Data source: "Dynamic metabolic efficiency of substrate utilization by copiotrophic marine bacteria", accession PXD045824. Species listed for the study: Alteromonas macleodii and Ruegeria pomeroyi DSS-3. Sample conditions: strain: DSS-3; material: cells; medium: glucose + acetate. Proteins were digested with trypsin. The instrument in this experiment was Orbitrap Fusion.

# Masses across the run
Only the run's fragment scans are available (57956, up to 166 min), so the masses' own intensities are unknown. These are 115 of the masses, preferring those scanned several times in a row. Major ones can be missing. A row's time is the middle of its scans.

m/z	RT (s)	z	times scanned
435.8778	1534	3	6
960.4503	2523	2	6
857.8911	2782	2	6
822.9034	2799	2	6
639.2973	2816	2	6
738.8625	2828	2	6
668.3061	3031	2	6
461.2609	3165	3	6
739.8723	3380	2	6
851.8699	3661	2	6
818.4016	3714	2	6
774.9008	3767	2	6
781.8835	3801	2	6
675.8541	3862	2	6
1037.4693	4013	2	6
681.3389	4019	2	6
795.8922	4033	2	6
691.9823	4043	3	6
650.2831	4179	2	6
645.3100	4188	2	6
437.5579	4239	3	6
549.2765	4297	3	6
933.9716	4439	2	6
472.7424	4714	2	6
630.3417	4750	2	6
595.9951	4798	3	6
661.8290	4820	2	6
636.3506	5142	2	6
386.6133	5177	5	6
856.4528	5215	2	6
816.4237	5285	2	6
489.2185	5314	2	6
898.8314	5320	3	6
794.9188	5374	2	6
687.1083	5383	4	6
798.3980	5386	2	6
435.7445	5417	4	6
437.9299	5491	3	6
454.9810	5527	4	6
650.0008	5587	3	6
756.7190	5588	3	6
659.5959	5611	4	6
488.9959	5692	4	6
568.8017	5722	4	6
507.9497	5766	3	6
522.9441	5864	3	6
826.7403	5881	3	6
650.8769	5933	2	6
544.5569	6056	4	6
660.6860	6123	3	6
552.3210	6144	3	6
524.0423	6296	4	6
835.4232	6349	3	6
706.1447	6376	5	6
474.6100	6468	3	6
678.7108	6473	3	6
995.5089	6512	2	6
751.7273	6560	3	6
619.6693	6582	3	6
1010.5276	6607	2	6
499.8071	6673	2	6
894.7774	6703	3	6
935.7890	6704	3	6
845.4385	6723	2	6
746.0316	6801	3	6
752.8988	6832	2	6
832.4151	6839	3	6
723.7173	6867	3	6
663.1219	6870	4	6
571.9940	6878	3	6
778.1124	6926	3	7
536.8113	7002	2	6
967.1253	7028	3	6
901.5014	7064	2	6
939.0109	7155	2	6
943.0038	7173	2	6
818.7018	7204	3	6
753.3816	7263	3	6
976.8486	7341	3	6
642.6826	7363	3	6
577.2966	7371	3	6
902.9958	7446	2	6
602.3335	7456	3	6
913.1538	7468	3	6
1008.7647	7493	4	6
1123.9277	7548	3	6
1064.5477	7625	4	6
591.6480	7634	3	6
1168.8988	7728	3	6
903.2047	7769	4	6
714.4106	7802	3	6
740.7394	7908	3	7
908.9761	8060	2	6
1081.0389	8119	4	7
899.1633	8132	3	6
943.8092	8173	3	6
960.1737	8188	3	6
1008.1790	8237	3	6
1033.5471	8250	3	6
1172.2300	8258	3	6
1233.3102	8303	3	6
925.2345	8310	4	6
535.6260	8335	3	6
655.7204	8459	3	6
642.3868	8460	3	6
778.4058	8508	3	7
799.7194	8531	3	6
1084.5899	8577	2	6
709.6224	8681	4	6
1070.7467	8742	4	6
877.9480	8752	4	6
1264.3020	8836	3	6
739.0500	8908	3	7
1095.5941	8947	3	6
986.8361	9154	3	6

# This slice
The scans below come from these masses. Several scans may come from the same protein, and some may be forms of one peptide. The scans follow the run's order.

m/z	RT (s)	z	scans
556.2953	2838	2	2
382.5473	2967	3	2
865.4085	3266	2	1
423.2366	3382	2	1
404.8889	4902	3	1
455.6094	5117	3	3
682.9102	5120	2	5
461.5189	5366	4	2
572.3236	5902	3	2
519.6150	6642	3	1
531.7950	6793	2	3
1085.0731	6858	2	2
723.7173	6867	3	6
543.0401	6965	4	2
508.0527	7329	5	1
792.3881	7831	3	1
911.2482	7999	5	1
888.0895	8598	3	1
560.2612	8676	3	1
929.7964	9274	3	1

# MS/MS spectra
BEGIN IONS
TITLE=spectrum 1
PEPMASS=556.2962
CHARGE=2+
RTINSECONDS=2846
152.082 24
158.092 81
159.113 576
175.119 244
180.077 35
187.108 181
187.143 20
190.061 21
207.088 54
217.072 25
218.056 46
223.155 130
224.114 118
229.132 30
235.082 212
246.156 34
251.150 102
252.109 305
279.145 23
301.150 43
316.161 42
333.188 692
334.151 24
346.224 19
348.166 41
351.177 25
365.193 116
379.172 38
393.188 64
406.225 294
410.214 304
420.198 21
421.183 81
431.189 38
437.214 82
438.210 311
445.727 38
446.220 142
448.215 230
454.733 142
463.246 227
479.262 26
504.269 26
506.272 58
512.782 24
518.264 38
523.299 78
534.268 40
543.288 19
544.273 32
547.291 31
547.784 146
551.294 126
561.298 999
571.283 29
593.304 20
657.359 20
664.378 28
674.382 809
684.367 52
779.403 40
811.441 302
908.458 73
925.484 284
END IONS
Candidate peptides:
1) SVNHILDSAR - 99%
From: Probable transaldolase (tal, Q5LNS5)
Fragment assignments: 561.298 [y5] | 674.382 [y6] | 333.188 [y3] | 159.113 [a2] | 438.210 [b4] | 252.109 [internal-NH] | 410.214 [a4] | 811.441 [y7] | 406.225 [y7^2+] | 925.484 [y8] | 175.119 [y1] | 448.215 [y4] | 463.246 [y8^2+] | 187.108 [b2] | 547.784 [parent-NH3^2+] | 454.733 [y8-NH3^2+] | 223.155 [internal-HI-CO] | 551.294 [b5] | 224.114 [internal-NH-CO] | 365.193 [internal-NHI] | 251.150 [internal-HI] | 158.092 [y1-NH3] | 421.183 [b4-NH3] | 523.299 [a5] | 908.458 [y8-NH3] | 301.150 [b3] | 316.161 [y3-NH3] | 779.403 [b7] | 534.268 [b5-NH3] | 431.189 [y4-NH3] | 246.156 [y2] | 544.273 [y5-NH3] | 547.291 [parent-H2O^2+] | 229.132 [y2-NH3] | 664.378 [b6] | 479.262 [internal-HILD] | 504.269 [y9-NH3^2+] | 351.177 [internal-VNH] | 512.782 [y9^2+] | 420.198 [b4-H2O] | 657.359 [y6-NH3] | 543.288 [y5-H2O]

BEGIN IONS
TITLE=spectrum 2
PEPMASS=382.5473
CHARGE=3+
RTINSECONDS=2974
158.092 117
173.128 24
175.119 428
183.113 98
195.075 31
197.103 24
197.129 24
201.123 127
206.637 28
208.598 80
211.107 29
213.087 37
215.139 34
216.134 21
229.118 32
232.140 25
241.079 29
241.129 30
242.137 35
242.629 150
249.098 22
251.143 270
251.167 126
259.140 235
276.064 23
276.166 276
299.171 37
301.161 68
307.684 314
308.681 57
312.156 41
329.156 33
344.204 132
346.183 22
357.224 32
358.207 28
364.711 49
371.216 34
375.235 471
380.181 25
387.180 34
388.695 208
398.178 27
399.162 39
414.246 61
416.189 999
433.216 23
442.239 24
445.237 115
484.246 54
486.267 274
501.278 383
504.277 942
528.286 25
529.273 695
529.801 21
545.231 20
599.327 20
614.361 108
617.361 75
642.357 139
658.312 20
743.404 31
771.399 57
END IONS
Candidate peptides:
1) SGRDIIEVTR - 99%
From: Probable transaldolase (tal, Q5LNS5)
Fragment assignments: 416.189 [b4] | 504.277 [y4] | 529.273 [b5] | 375.235 [y3] | 175.119 [y1] | 501.278 [a5] | 276.166 [y2] | 486.267 [y4-H2O] | 259.140 [y2-NH3] | 642.357 [b6] | 201.123 [internal-VT] | 158.092 [y1-NH3] | 614.361 [a6] | 183.113 [internal-VT-H2O] | 208.598 [b4^2+] | 617.361 [y5] | 301.161 [b3] | 771.399 [b7] | 399.162 [b4-NH3] | 329.156 [internal-GRD] | 229.118 [internal-DI] | 357.224 [y3-H2O] | 743.404 [a7] | 358.207 [y3-NH3] | 398.178 [b4-H2O] | 442.239 [internal-GRDI] | 173.128 [internal-VT-CO] | 529.801 [y9^2+]

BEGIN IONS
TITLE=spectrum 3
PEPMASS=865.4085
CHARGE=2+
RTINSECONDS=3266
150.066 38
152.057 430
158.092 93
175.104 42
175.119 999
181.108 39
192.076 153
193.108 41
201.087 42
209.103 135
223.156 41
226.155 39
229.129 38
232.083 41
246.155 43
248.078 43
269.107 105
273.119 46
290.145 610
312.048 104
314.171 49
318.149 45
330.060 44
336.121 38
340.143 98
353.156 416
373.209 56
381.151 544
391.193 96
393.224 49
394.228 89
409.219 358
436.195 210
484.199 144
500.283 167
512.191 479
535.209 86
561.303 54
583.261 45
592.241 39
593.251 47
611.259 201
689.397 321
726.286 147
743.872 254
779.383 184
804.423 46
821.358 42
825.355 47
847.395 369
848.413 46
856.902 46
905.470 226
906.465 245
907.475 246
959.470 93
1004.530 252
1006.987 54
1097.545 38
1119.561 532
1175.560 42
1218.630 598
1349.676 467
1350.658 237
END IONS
Candidate peptides:
1) GDAHMVDVTDKAVTDR - 99%
From: Cyclic pyranopterin monophosphate synthase (moaC, Q5LRH6)
Fragment assignments: 175.119 [y1] | 290.145 [y2] | 1218.630 [y11] | 381.151 [b4] | 1119.561 [y10] | 512.191 [b5] | 1349.676 [y12] | 353.156 [a4] | 689.397 [y6] | 743.872 [y13^2+] | 1004.530 [y9] | 907.475 [y8 M+2] | 906.465 [y8 M+1] | 905.470 [y8] | 611.259 [b6] | 779.383 [y14^2+] | 726.286 [b7] | 484.199 [a5] | 209.103 [internal-AH] | 269.107 [internal-HM] | 340.143 [internal-AHM] | 391.193 [y3] | 158.092 [y1-NH3] | 561.303 [y5] | 314.171 [internal-VDV] | 825.355 [b8] | 593.251 [b6-H2O] | 856.902 [parent-NH3^2+] | 273.119 [y2-NH3] | 804.423 [y7] | 583.261 [a6] | 181.108 [internal-AH-CO]

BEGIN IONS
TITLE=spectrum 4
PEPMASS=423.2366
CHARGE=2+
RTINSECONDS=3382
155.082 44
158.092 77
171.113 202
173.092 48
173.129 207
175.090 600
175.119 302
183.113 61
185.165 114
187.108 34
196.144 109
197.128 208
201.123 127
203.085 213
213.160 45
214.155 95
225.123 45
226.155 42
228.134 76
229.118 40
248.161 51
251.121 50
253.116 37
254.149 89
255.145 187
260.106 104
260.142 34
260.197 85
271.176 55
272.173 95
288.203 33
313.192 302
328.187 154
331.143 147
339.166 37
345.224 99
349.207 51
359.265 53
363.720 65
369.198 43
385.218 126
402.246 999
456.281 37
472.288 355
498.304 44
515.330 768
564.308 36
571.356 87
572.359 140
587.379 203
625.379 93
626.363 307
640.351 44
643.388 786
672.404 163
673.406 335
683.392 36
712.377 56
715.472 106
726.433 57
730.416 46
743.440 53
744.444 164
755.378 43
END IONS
Candidate peptides:
1) AMQIGGIR - 99%
From: Cyclic pyranopterin monophosphate synthase (moaC, Q5LRH6)
Fragment assignments: 402.246 [y4] | 643.388 [y6] | 515.330 [y5] | 175.090 [a2] | 626.363 [y6-NH3] | 175.119 [y1] | 203.085 [b2] | 171.113 [internal-IG] | 331.143 [b3] | 385.218 [y4-NH3] | 260.106 [internal-MQ] | 345.224 [y3] | 158.092 [y1-NH3] | 228.134 [internal-IGG] | 271.176 [y2-NH3] | 498.304 [y5-NH3] | 288.203 [y2]

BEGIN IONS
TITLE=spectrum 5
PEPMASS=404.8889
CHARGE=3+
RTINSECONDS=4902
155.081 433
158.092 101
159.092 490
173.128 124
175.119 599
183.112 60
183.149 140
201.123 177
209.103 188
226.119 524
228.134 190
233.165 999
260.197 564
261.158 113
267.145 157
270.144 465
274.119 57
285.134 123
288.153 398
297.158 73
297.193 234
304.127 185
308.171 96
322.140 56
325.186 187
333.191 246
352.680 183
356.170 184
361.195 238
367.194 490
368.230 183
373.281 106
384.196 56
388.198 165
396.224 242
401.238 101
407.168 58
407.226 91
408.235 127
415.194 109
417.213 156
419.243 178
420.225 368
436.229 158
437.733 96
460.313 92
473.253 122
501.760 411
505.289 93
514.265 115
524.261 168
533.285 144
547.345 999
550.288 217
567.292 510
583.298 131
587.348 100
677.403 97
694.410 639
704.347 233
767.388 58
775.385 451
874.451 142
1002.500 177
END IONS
Candidate peptides:
1) LPGAVAHFSWK - 99%
From: N-acetyltransferase domain-containing protein (SPOA0075, Q5LLF2)
Fragment assignments: 226.119 [internal-PGA] | 567.292 [y4] | 159.092 [immonium W] | 367.194 [y10^3+] | 775.385 [y6] | 501.760 [y9^2+] | 420.225 [y3] | 333.191 [y2] | 396.224 [internal-PGAVA] | 704.347 [y5] | 550.288 [y10^2+] | 228.134 [internal-GAV] | 325.186 [internal-PGAV] | 356.170 [internal-AHF] | 352.680 [y5^2+] | 1002.500 [y9] | 388.198 [y6^2+] | 533.285 [internal-PGAVAH] | 874.451 [y7] | 183.149 [a2] | 473.253 [y8^2+] | 437.733 [y7^2+] | 308.171 [internal-VAH]
Likely also present: LFSSILK (2+), giving 260.197 [y2] | 261.158 [b2] | 373.281 [y3] | 460.313 [y4] | 547.345 [y5] | 694.410 [y6]

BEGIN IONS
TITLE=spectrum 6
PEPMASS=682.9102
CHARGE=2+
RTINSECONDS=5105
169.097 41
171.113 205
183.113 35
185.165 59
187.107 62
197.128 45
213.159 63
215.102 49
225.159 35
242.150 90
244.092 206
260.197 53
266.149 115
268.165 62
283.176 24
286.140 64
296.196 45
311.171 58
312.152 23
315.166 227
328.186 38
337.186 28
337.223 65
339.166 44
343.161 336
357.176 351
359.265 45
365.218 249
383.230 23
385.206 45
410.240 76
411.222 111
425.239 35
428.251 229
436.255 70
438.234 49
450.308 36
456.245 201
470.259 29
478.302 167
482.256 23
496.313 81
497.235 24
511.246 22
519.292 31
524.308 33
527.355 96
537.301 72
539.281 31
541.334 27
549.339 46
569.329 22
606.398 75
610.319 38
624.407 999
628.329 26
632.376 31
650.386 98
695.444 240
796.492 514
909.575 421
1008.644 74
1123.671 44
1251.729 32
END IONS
Candidate peptides:
1) IGADVITAPPAVIK - 99%
From: Probable transaldolase (tal, Q5LNS5)
Fragment assignments: 624.407 [y6] | 796.492 [y8] | 909.575 [y9] | 357.176 [b4] | 343.161 [internal-GADV] | 365.218 [internal-PPAV] | 695.444 [y7] | 428.251 [a5] | 244.092 [internal-GAD] | 171.113 [b2] | 456.245 [b5] | 478.302 [internal-PPAVI] | 266.149 [internal-APP] | 527.355 [y5] | 242.150 [b3] | 496.313 [y10-NH3^2+] | 1008.644 [y10] | 286.140 [internal-ADV] | 213.159 [internal-VI] | 187.107 [internal-DV-CO] | 268.165 [internal-PAV] | 185.165 [internal-VI-CO] | 260.197 [y2] | 215.102 [internal-DV] | 438.234 [b5-H2O] | 359.265 [y3] | 1123.671 [y11] | 339.166 [b4-H2O] | 169.097 [internal-AP] | 328.186 [internal-DVI] | 1251.729 [y13] | 337.186 [internal-APPA] | 541.334 [a6] | 383.230 [internal-ITAP] | 569.329 [b6]

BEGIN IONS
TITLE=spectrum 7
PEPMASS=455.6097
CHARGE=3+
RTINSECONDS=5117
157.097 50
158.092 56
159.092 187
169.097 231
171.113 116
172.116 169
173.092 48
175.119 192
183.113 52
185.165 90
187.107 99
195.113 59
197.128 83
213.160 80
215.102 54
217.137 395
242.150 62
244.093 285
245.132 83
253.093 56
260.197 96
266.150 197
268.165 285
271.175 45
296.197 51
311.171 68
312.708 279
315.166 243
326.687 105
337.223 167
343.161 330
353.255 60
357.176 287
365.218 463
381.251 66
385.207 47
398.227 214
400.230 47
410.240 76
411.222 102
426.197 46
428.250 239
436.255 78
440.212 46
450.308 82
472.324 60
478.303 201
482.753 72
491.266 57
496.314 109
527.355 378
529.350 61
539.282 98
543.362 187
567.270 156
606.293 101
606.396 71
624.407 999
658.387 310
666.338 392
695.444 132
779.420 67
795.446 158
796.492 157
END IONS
The same neutral mass as scan 6, in a different charge state and at about the same time. Recurring here: that scan's b2, b3, b4, y2, y5, y6, y7 and y8.
Candidate peptides:
1) IGADVITAPPAVIK - 99%
From: Probable transaldolase (tal, Q5LNS5)
Fragment assignments: 624.407 [y6] | 365.218 [internal-PPAV] | 527.355 [y5] | 343.161 [internal-GADV] | 357.176 [b4] | 244.093 [internal-GAD] | 268.165 [internal-PAV] | 312.708 [y6^2+] | 478.303 [internal-PPAVI] | 266.150 [internal-APP] | 796.492 [y8] | 695.444 [y7] | 171.113 [b2] | 496.314 [y10-NH3^2+] | 260.197 [y2] | 381.251 [internal-PAVI] | 242.150 [b3]
Likely also present: GVDDWHDAIALR (3+), giving 157.097 [b2] | 175.119 [y1] | 472.324 [y4] | 543.362 [y5] | 658.387 [y6] | 795.446 [y7]

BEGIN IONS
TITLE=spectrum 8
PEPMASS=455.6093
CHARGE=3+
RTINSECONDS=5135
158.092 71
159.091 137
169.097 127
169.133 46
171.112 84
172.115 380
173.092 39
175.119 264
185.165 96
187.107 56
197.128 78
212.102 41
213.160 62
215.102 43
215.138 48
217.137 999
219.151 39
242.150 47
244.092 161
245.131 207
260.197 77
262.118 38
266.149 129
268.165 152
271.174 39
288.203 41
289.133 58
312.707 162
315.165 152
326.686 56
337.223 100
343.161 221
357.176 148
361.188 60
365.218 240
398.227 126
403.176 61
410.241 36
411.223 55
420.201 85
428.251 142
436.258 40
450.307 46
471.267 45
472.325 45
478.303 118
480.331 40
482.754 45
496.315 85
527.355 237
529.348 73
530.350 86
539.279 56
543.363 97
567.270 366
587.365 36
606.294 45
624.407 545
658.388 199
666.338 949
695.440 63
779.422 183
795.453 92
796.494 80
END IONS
Same neutral mass as scan 6, at another charge. Shared peaks include that scan's b2, b3, b4, y2, y5, y6, y7 and y8.
Candidate peptides:
1) IGADVITAPPAVIK - 99%
From: Probable transaldolase (tal, Q5LNS5)
Fragment assignments: 624.407 [y6] | 527.355 [y5] | 312.707 [y6^2+] | 357.176 [b4] | 496.315 [y10-NH3^2+] | 171.112 [b2] | 796.494 [y8] | 260.197 [y2] | 695.440 [y7] | 242.150 [b3]

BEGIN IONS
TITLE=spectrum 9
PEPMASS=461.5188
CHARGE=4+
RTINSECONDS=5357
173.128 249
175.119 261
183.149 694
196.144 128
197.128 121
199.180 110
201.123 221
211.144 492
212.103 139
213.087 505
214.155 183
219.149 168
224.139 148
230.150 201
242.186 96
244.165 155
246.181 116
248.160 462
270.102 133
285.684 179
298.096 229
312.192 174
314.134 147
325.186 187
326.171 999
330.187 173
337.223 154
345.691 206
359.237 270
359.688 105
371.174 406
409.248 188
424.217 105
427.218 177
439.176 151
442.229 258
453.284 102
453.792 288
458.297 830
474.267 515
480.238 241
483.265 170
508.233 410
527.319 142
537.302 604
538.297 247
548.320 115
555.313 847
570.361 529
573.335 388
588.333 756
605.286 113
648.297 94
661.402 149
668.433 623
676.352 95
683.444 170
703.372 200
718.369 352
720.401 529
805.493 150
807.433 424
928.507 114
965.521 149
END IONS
Candidate peptides:
1) KTPDLIPLC(cam)HPLPLTK - 99%
From: Cyclic pyranopterin monophosphate synthase (moaC, Q5LRH6)
Fragment assignments: 326.171 [internal-PDL] | 555.313 [b5] | 458.297 [y4] | 588.333 [y10^2+] | 668.433 [y6] | 537.302 [b5-H2O] | 248.160 [y2] | 508.233 [internal-PLC(cam)H] | 371.174 [internal-PLC(cam)] | 718.369 [internal-PLC(cam)HPL] | 442.229 [b4] | 230.150 [b2] | 427.218 [internal-TPDL] | 312.192 [internal-PLT] | 483.265 [y8^2+] | 805.493 [y7] | 965.521 [y8] | 314.134 [internal-TPD] | 527.319 [a5] | 605.286 [internal-PLC(cam)HP] | 424.217 [b4-H2O]

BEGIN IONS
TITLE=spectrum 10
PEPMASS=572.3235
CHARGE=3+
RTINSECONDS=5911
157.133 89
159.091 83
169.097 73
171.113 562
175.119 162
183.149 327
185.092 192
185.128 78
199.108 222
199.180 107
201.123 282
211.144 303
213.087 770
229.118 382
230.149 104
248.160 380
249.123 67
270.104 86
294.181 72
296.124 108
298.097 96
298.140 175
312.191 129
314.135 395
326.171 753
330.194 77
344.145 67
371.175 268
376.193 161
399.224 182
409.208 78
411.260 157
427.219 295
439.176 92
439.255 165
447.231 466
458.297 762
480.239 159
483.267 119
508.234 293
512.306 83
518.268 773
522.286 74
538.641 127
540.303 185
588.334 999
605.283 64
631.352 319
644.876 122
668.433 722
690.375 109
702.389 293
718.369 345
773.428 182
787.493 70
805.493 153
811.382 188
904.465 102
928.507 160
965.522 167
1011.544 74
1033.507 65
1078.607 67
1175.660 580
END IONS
Compared with scan 9, the neutral mass is about 128.10 Da lighter. The peaks in common include that scan's y2, y4, y6, y7, y8, y8^2+ and y10^2+. Shifted by that mass: that scan's b4 to 314.135 (b3 here), b5 to 427.219 (b4 here).
Candidate peptides:
1) TPDLIPLC(cam)HPLPLTK - 99%
From: Cyclic pyranopterin monophosphate synthase (moaC, Q5LRH6)
Fragment assignments: 588.334 [y10^2+] | 213.087 [internal-PD] | 458.297 [y4] | 326.171 [internal-PDL] | 668.433 [y6] | 1175.660 [y10] | 171.113 [a2] | 314.135 [b3] | 229.118 [internal-DL] | 248.160 [y2] | 718.369 [internal-PLC(cam)HPL] | 183.149 [internal-IP-CO] | 211.144 [internal-IP] | 427.219 [b4] | 508.234 [internal-PLC(cam)H] | 201.123 [internal-DL-CO] | 371.175 [internal-PLC(cam)] | 199.108 [b2] | 185.092 [internal-PD-CO] | 540.303 [b5] | 965.522 [y8] | 439.255 [internal-PDLI] | 805.493 [y7] | 312.191 [internal-PLT] | 538.641 [y14^3+] | 644.876 [y11^2+] | 483.267 [y8^2+] | 296.124 [b3-H2O] | 230.149 [y2-H2O] | 298.097 [internal-C(cam)H] | 270.104 [internal-C(cam)H-CO] | 512.306 [a5] | 409.208 [b4-H2O] | 294.181 [internal-PLT-H2O] | 1078.607 [y9] | 605.283 [internal-PLC(cam)HP]
Likely also present: AVLDDPAEMAAIAASNR (3+), giving 175.119 [y1] | 376.193 [y3] | 399.224 [b4] | 447.231 [y4] | 518.268 [y5] | 631.352 [y6] | 702.389 [y7] | 773.428 [y8] | 811.382 [b8] | 904.465 [y9] | 1033.507 [y10]

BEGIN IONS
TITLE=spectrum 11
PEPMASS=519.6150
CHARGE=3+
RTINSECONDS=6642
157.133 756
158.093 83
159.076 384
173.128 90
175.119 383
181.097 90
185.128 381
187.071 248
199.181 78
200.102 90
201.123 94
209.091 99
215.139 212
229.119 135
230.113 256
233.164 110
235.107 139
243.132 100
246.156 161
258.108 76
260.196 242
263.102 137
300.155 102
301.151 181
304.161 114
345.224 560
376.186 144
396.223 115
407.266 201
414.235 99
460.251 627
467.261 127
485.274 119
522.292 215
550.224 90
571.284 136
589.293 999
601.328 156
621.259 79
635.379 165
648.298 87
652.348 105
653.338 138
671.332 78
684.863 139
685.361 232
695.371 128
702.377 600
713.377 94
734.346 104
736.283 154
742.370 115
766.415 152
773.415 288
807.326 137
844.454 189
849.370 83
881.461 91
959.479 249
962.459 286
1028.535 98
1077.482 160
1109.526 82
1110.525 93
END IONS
Candidate peptides:
1) ALTGAALDAALEDVAR - 99%
From: N-acetyltransferase domain-containing protein (SPOA0075, Q5LLF2)
Fragment assignments: 589.293 [y5] | 157.133 [a2] | 460.251 [y4] | 702.377 [y6] | 345.224 [y3] | 159.076 [internal-TG] | 175.119 [y1] | 185.128 [b2] | 773.415 [y7] | 230.113 [internal-TGA] | 959.479 [y9] | 187.071 [internal-DA] | 215.139 [internal-LT] | 844.454 [y8] | 301.151 [internal-TGAA] | 246.156 [y2] | 766.415 [b9-H2O] | 571.284 [y5-H2O] | 229.119 [internal-LD] | 695.371 [b8-H2O] | 467.261 [b6-H2O] | 485.274 [b6] | 396.223 [b5-H2O] | 300.155 [internal-ALD] | 243.132 [internal-LE] | 414.235 [b5] | 713.377 [b8] | 201.123 [internal-LD-CO] | 200.102 [internal-GAA] | 158.093 [y1-NH3] | 258.108 [internal-DAA]

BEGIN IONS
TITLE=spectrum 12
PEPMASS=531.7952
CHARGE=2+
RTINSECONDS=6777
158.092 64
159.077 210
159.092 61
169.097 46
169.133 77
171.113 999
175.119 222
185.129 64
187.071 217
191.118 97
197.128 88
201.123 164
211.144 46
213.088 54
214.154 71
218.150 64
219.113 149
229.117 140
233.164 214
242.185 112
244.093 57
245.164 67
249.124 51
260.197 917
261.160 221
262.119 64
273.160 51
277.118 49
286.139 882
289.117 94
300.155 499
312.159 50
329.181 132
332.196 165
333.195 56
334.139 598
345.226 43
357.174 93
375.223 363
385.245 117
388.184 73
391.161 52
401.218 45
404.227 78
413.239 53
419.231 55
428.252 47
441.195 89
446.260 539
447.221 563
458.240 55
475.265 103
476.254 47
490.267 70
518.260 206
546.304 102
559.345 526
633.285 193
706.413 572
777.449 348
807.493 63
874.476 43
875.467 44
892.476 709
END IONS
Candidate peptides:
1) GLDAFLADIK - 99%
From: Probable transaldolase (tal, Q5LNS5)
Fragment assignments: 171.113 [b2] | 260.197 [y2] | 286.139 [b3] | 892.476 [y8] | 334.139 [internal-DAF] | 706.413 [y6] | 447.221 [internal-LDAF] | 446.260 [y4] | 559.345 [y5] | 300.155 [internal-LDA] | 375.223 [y3] | 777.449 [y7] | 261.160 [internal-FL] | 187.071 [internal-DA] | 233.164 [internal-FL-CO] | 159.077 [internal-DA-CO] | 332.196 [internal-AFL] | 201.123 [internal-LD-CO] | 219.113 [internal-AF] | 229.117 [internal-LD] | 329.181 [a4] | 242.185 [y2-H2O] | 191.118 [internal-AF-CO] | 357.174 [b4] | 185.129 [internal-LA] | 413.239 [internal-LADI] | 428.252 [y4-H2O]

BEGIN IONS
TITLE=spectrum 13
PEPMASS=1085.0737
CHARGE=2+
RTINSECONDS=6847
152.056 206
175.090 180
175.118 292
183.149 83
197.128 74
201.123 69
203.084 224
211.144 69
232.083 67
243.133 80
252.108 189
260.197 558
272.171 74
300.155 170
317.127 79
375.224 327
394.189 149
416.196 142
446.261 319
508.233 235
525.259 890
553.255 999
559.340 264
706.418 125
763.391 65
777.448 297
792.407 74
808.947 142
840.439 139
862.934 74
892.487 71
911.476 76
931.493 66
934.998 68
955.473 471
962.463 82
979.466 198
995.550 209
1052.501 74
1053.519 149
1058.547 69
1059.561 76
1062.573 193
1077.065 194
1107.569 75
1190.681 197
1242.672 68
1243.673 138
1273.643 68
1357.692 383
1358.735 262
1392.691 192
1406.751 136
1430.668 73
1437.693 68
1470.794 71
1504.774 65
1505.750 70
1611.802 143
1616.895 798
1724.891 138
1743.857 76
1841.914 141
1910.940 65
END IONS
Compared with scan 12, the neutral mass is about 1106.56 Da heavier. Shared peaks include scan 12's y2, y3, y4, y5, y6, y7 and y8. Moved by the same mass: scan 12's b3 to 1392.691 (b13 here).
Candidate peptides:
1) AMVNHPLTDKGLDAFLADIK - 99%
From: Probable transaldolase (tal, Q5LNS5)
Fragment assignments: 553.255 [b5] | 525.259 [a5] | 1616.895 [y15] | 260.197 [y2] | 955.473 [b18^2+] | 375.224 [y3] | 446.261 [y4] | 777.448 [y7] | 559.340 [y5] | 203.084 [b2] | 979.466 [b9] | 1190.681 [y11] | 1062.573 [y10] | 1392.691 [b13] | 252.108 [internal-NH] | 175.090 [a2] | 300.155 [internal-LDA] | 808.947 [y15^2+] | 416.196 [b4] | 1406.751 [y13] | 706.418 [y6] | 183.149 [internal-PL-CO] | 1107.569 [b10] | 892.487 [y8] | 211.144 [internal-PL] | 763.391 [b7]

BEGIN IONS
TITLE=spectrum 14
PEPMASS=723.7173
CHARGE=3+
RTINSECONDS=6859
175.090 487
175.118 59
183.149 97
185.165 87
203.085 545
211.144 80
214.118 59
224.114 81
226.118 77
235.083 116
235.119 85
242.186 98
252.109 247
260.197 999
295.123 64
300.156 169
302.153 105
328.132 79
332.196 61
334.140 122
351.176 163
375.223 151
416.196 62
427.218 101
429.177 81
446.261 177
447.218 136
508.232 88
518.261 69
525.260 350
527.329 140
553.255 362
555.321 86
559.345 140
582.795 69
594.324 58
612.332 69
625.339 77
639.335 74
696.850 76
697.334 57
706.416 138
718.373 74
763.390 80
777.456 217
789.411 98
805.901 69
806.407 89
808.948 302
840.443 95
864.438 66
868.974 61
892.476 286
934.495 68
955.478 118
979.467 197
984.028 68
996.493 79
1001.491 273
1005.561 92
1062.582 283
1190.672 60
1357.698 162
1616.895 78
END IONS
Same neutral mass as scan 13, in a different charge state and at about the same time. Shared peaks include scan 13's y5, y6, y7, y8, y10, y11, y15 and y15^2+.
Candidate peptides:
1) AMVNHPLTDKGLDAFLADIK - 99%
From: Probable transaldolase (tal, Q5LNS5)
Fragment assignments: 260.197 [y2] | 203.085 [b2] | 175.090 [a2] | 553.255 [b5] | 525.260 [a5] | 808.948 [y15^2+] | 892.476 [y8] | 1062.582 [y10] | 252.109 [internal-NH] | 777.456 [y7] | 979.467 [b9] | 446.261 [y4] | 300.156 [internal-LDA] | 351.176 [internal-VNH] | 375.223 [y3] | 559.345 [y5] | 706.416 [y6] | 334.140 [internal-DAF] | 955.478 [b18^2+] | 302.153 [b3] | 427.218 [internal-PLTD] | 242.186 [y2-H2O] | 183.149 [internal-PL-CO] | 1005.561 [y9] | 806.407 [b15^2+ M+1] | 235.119 [internal-HP] | 224.114 [internal-NH-CO] | 211.144 [internal-PL] | 763.390 [b7] | 1616.895 [y15] | 696.850 [b13^2+] | 639.335 [b12^2+] | 612.332 [internal-PLTDKG] | 805.901 [b15^2+] | 582.795 [b11^2+] | 984.028 [y18^2+] | 934.495 [y17^2+] | 864.438 [b8] | 416.196 [b4] | 332.196 [internal-AFL] | 1190.672 [y11] | 214.118 [internal-VN]

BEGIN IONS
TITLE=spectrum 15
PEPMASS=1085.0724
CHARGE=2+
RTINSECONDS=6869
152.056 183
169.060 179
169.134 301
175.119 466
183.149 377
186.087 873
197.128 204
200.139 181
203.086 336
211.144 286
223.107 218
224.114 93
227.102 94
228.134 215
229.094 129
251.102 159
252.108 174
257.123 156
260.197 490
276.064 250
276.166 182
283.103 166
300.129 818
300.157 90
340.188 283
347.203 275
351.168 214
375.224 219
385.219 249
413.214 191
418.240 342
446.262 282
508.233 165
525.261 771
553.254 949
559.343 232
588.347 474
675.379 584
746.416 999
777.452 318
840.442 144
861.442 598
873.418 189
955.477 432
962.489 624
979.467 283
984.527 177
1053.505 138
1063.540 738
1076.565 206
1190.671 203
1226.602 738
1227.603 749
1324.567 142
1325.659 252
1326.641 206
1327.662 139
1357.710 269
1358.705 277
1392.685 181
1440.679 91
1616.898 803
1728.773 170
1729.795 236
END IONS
Same neutral mass as scan 14, at another charge and at about the same time. Shared peaks include that scan's b18^2+, y2, y3, y4, y5, y7, y11 and y15.
Candidate peptides:
1) AMVNHPLTDKGLDAFLADIK - 90%
From: Probable transaldolase (tal, Q5LNS5)
Fragment assignments: 553.254 [b5] | 1616.898 [y15] | 525.261 [a5] | 260.197 [y2] | 955.477 [b18^2+] | 203.086 [b2] | 777.452 [y7] | 979.467 [b9] | 446.262 [y4] | 559.343 [y5] | 375.224 [y3] | 1076.565 [parent-NH3^2+] | 1190.671 [y11] | 1392.685 [b13] | 300.157 [internal-LDA]

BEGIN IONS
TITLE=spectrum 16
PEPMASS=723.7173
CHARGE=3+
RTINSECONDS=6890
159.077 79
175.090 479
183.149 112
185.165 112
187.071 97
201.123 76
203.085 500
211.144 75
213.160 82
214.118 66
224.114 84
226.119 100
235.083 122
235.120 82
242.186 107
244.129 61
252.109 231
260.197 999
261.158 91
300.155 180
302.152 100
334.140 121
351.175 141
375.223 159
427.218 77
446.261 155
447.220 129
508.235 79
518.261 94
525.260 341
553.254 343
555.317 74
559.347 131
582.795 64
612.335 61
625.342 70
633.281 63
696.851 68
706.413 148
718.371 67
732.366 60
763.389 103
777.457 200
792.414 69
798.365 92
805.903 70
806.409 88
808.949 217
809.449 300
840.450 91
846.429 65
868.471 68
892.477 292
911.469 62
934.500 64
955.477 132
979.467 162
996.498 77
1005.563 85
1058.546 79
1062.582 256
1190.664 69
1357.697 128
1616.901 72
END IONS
The same precursor as scan 14. Shared peaks include that scan's y6, y7, y8, y9, y10, y15, y15^2+ and y17^2+.
Candidate peptides:
1) AMVNHPLTDKGLDAFLADIK - 99%
From: Probable transaldolase (tal, Q5LNS5)
Fragment assignments: 260.197 [y2] | 203.085 [b2] | 175.090 [a2] | 553.254 [b5] | 525.260 [a5] | 809.449 [y15^2+ M+1] | 892.477 [y8] | 1062.582 [y10] | 252.109 [internal-NH] | 808.949 [y15^2+] | 777.457 [y7] | 300.155 [internal-LDA] | 979.467 [b9] | 375.223 [y3] | 446.261 [y4] | 706.413 [y6] | 351.175 [internal-VNH] | 955.477 [b18^2+] | 559.347 [y5] | 447.220 [internal-LDAF] | 334.140 [internal-DAF] | 183.149 [internal-PL-CO] | 242.186 [y2-H2O] | 763.389 [b7] | 302.152 [b3] | 187.071 [internal-DA] | 261.158 [internal-FL] | 806.409 [b15^2+ M+1] | 1005.563 [y9] | 224.114 [internal-NH-CO] | 235.120 [internal-HP] | 159.077 [internal-DA-CO] | 427.218 [internal-PLTD] | 211.144 [internal-PL] | 555.317 [internal-PLTDK] | 1616.901 [y15] | 805.903 [b15^2+] | 696.851 [b13^2+] | 868.471 [y16-H2O^2+] | 214.118 [internal-VN] | 846.429 [b8-H2O] | 934.500 [y17^2+] | 582.795 [b11^2+] | 633.281 [b6-NH3] | 244.129 [internal-DK] | 612.335 [internal-PLTDKG] | 732.366 [b14^2+]

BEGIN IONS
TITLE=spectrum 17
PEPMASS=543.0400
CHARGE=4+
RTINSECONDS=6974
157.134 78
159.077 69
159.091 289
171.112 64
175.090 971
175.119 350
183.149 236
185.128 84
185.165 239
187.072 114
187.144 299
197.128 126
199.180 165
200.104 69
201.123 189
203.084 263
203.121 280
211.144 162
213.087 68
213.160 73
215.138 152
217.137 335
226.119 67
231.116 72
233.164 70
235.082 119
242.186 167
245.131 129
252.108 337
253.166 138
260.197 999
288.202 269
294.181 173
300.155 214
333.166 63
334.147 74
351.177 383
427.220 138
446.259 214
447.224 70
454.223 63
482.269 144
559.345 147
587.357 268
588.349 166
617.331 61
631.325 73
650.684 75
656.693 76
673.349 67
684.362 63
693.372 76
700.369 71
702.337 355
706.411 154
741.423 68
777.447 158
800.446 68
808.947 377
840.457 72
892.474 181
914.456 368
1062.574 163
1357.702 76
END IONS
The same neutral mass as scan 15, at another charge, but 2 min later. Recurring here: scan 15's b2, y2, y4, y5 and y7.
Candidate peptides:
1) AMVNHPLTDKGLDAFLADIK - 90%
From: Probable transaldolase (tal, Q5LNS5)
Fragment assignments: 260.197 [y2] | 175.090 [a2] | 351.177 [internal-VNH] | 808.947 [y15^2+] | 203.084 [b2] | 300.155 [internal-LDA] | 446.259 [y4] | 892.474 [y8] | 242.186 [y2-H2O] | 1062.574 [y10] | 777.447 [y7] | 706.411 [y6] | 559.345 [y5] | 427.220 [internal-PLTD] | 447.224 [internal-LDAF]

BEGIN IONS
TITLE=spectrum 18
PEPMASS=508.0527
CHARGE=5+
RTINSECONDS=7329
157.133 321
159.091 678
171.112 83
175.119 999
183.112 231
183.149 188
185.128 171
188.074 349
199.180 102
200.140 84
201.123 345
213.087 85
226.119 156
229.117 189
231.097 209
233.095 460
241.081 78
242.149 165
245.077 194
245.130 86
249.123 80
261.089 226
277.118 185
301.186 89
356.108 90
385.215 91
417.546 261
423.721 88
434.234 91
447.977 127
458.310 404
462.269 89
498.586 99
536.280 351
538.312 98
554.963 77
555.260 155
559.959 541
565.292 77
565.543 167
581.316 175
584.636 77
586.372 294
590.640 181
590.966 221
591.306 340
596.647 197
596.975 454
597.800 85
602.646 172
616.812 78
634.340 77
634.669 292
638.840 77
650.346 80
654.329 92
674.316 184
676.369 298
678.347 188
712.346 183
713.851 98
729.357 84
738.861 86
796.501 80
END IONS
Candidate peptides: no reliable match

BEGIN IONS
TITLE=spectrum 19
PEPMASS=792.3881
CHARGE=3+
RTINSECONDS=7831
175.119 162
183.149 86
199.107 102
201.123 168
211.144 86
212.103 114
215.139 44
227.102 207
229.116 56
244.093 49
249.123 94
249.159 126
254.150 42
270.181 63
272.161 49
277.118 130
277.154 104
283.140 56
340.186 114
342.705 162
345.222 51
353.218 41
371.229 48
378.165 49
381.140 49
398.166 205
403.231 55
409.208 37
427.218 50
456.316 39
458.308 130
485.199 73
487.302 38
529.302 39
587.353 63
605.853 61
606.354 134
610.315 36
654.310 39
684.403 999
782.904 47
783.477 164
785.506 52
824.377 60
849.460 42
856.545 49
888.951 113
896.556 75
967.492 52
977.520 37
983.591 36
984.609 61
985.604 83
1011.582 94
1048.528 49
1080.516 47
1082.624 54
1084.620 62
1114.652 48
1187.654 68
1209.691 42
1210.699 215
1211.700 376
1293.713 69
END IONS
Candidate peptides:
1) DLDQENETDKPLQFWIRDL - 90%
From: N-acetyltransferase domain-containing protein (SPOA0075, Q5LLF2)
Fragment assignments: 201.123 [a2] | 1187.654 [y9] | 229.116 [b2] | 403.231 [y3] | 849.460 [y6] | 977.520 [y7]
Likely also present: YLFETPELSPNADLVPELVAR (3+), giving 175.119 [y1] | 277.154 [b2] | 345.222 [y3] | 458.308 [y4] | 587.353 [y5] | 654.310 [b5] | 684.403 [y6] | 783.477 [y7] | 896.556 [y8] | 1011.582 [y9] | 1082.624 [y10] | 1293.713 [y12]

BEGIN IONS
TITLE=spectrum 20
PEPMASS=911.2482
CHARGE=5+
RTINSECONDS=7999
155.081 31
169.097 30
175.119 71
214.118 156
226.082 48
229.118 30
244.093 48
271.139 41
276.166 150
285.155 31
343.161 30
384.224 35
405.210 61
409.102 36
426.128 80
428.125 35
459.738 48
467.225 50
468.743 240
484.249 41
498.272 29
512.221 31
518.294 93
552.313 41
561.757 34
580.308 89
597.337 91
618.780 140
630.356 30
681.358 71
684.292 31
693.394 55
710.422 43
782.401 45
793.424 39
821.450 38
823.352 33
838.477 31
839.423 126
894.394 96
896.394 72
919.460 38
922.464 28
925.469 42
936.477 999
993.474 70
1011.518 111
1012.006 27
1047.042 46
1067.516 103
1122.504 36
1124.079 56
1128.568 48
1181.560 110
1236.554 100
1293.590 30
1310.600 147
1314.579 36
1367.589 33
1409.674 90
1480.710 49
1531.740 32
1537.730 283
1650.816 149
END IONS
Candidate peptides: no reliable match

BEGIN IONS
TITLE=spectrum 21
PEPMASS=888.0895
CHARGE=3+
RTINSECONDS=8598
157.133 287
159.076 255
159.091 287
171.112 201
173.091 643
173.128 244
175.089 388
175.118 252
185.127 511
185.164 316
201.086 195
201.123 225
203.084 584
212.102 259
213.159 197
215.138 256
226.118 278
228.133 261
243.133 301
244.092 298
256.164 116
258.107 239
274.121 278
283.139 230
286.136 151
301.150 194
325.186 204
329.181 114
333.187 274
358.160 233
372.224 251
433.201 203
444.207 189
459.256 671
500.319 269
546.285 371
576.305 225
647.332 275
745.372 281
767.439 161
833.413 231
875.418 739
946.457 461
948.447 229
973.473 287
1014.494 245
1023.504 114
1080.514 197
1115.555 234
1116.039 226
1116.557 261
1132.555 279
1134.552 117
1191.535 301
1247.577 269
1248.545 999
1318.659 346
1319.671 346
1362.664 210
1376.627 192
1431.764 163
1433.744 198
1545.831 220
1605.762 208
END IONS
Candidate peptides: unidentified

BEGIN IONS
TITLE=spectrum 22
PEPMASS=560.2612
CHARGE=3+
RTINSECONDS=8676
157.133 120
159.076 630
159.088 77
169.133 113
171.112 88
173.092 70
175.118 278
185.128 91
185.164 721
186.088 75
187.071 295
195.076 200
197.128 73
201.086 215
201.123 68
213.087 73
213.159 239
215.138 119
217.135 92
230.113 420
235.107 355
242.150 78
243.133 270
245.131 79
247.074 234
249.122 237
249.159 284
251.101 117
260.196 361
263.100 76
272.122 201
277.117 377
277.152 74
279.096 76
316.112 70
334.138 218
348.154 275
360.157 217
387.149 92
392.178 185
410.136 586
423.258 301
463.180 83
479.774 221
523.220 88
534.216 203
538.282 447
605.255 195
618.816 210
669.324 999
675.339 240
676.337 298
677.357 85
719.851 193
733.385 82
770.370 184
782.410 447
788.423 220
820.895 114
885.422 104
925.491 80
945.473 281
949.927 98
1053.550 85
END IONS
Candidate peptides:
1) DAFEAAEYLMDYLK - 99%
From: Molybdopterin synthase catalytic subunit (SPO3633, Q5LMD1)
Fragment assignments: 669.324 [y5] | 159.076 [a2] | 410.136 [internal-MDY] | 538.282 [y4] | 782.410 [y6] | 260.196 [y2] | 423.258 [y3] | 187.071 [b2] | 945.473 [y7] | 348.154 [internal-AFE] | 334.138 [b3] | 360.157 [internal-LMD] | 534.216 [b5] | 272.122 [internal-EAA] | 605.255 [b6] | 392.178 [internal-DYL] | 523.220 [internal-YLMD] | 463.180 [b4]

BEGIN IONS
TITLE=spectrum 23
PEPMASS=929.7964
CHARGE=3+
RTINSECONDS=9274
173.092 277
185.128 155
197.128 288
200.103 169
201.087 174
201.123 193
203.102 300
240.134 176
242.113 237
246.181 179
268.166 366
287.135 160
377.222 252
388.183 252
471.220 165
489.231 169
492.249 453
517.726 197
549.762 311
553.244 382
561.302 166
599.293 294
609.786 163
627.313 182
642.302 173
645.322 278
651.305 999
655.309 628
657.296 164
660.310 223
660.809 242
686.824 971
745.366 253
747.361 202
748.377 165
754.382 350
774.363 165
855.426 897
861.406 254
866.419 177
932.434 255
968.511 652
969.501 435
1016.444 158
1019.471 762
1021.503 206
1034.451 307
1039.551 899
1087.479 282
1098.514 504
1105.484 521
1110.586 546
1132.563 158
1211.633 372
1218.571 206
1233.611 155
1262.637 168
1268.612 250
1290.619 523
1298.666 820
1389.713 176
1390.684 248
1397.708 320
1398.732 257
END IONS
Candidate peptides:
1) TTGQTGVEMEALTAVSTAALTVYDMVK - 99%
From: Cyclic pyranopterin monophosphate synthase (moaC, Q5LRH6)
Fragment assignments: 1039.551 [y9] | 855.426 [y7] | 1298.666 [y12] | 968.511 [y8] | 655.309 [y5] | 1110.586 [y10] | 1105.484 [b11] | 492.249 [y4] | 1211.633 [y11] | 754.382 [y6] | 1034.451 [b10] | 203.102 [b2] | 1087.479 [b11-H2O] | 645.322 [b7] | 173.092 [internal-TA] | 377.222 [y3] | 388.183 [b4] | 242.113 [b3-H2O] | 1218.571 [b12] | 201.123 [internal-TV] | 627.313 [b7-H2O] | 246.181 [y2] | 201.087 [internal-EA] | 489.231 [b5] | 774.363 [b8] | 471.220 [b5-H2O] | 287.135 [internal-TGQ] | 1016.444 [b10-H2O] | 185.128 [internal-AL]
Likely also present: AASRPVNDSAEVAQVGTISANGESEIGR (3+), giving 561.302 [y5] | 747.361 [y7] | 861.406 [y8] | 1019.471 [y10] | 1098.514 [b11] | 1132.563 [y11] | 1233.611 [y12]

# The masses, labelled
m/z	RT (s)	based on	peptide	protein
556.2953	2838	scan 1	SVNHILDSAR	tal
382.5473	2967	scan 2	SGRDIIEVTR	tal
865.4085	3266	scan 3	GDAHMVDVTDKAVTDR	moaC
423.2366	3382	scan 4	AMQIGGIR	moaC
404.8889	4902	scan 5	LPGAVAHFSWK	N-acetyltransferase domain-containing protein (Q5LLF2)
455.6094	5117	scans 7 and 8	IGADVITAPPAVIK	tal
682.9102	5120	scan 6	IGADVITAPPAVIK	tal
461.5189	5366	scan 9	KTPDLIPLC(cam)HPLPLTK	moaC
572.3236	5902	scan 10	TPDLIPLC(cam)HPLPLTK	moaC
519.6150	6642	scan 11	ALTGAALDAALEDVAR	N-acetyltransferase domain-containing protein (Q5LLF2)
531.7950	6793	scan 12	GLDAFLADIK	tal
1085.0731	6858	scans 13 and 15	AMVNHPLTDKGLDAFLADIK	tal
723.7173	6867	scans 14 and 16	AMVNHPLTDKGLDAFLADIK	tal
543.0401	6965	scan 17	AMVNHPLTDKGLDAFLADIK	tal
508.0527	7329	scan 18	unassigned	-
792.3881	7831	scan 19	DLDQENETDKPLQFWIRDL	N-acetyltransferase domain-containing protein (Q5LLF2)
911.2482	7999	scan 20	unassigned	-
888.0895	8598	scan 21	unassigned	-
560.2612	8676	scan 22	DAFEAAEYLMDYLK	Molybdopterin synthase catalytic subunit (Q5LMD1)
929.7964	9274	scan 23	TTGQTGVEMEALTAVSTAALTVYDMVK	moaC

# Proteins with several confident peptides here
- Scans 1, 2, 6, 7, 8, 12, 13, 14, 15, 16 and 17: 5 peptides of Probable transaldolase (tal, Q5LNS5). These scans cover residues 35-44 and 167-210 of its 217 residues.
- Scans 3, 4, 9, 10 and 23: 5 peptides of Cyclic pyranopterin monophosphate synthase (moaC, Q5LRH6). These scans cover residues 10-25, 67-82, 104-130 and 135-142 of its 157 residues.
- Scans 5, 11 and 19: 3 peptides of N-acetyltransferase domain-containing protein (SPOA0075, Q5LLF2). These scans cover residues 9-24 and 168-197 of its 197 residues.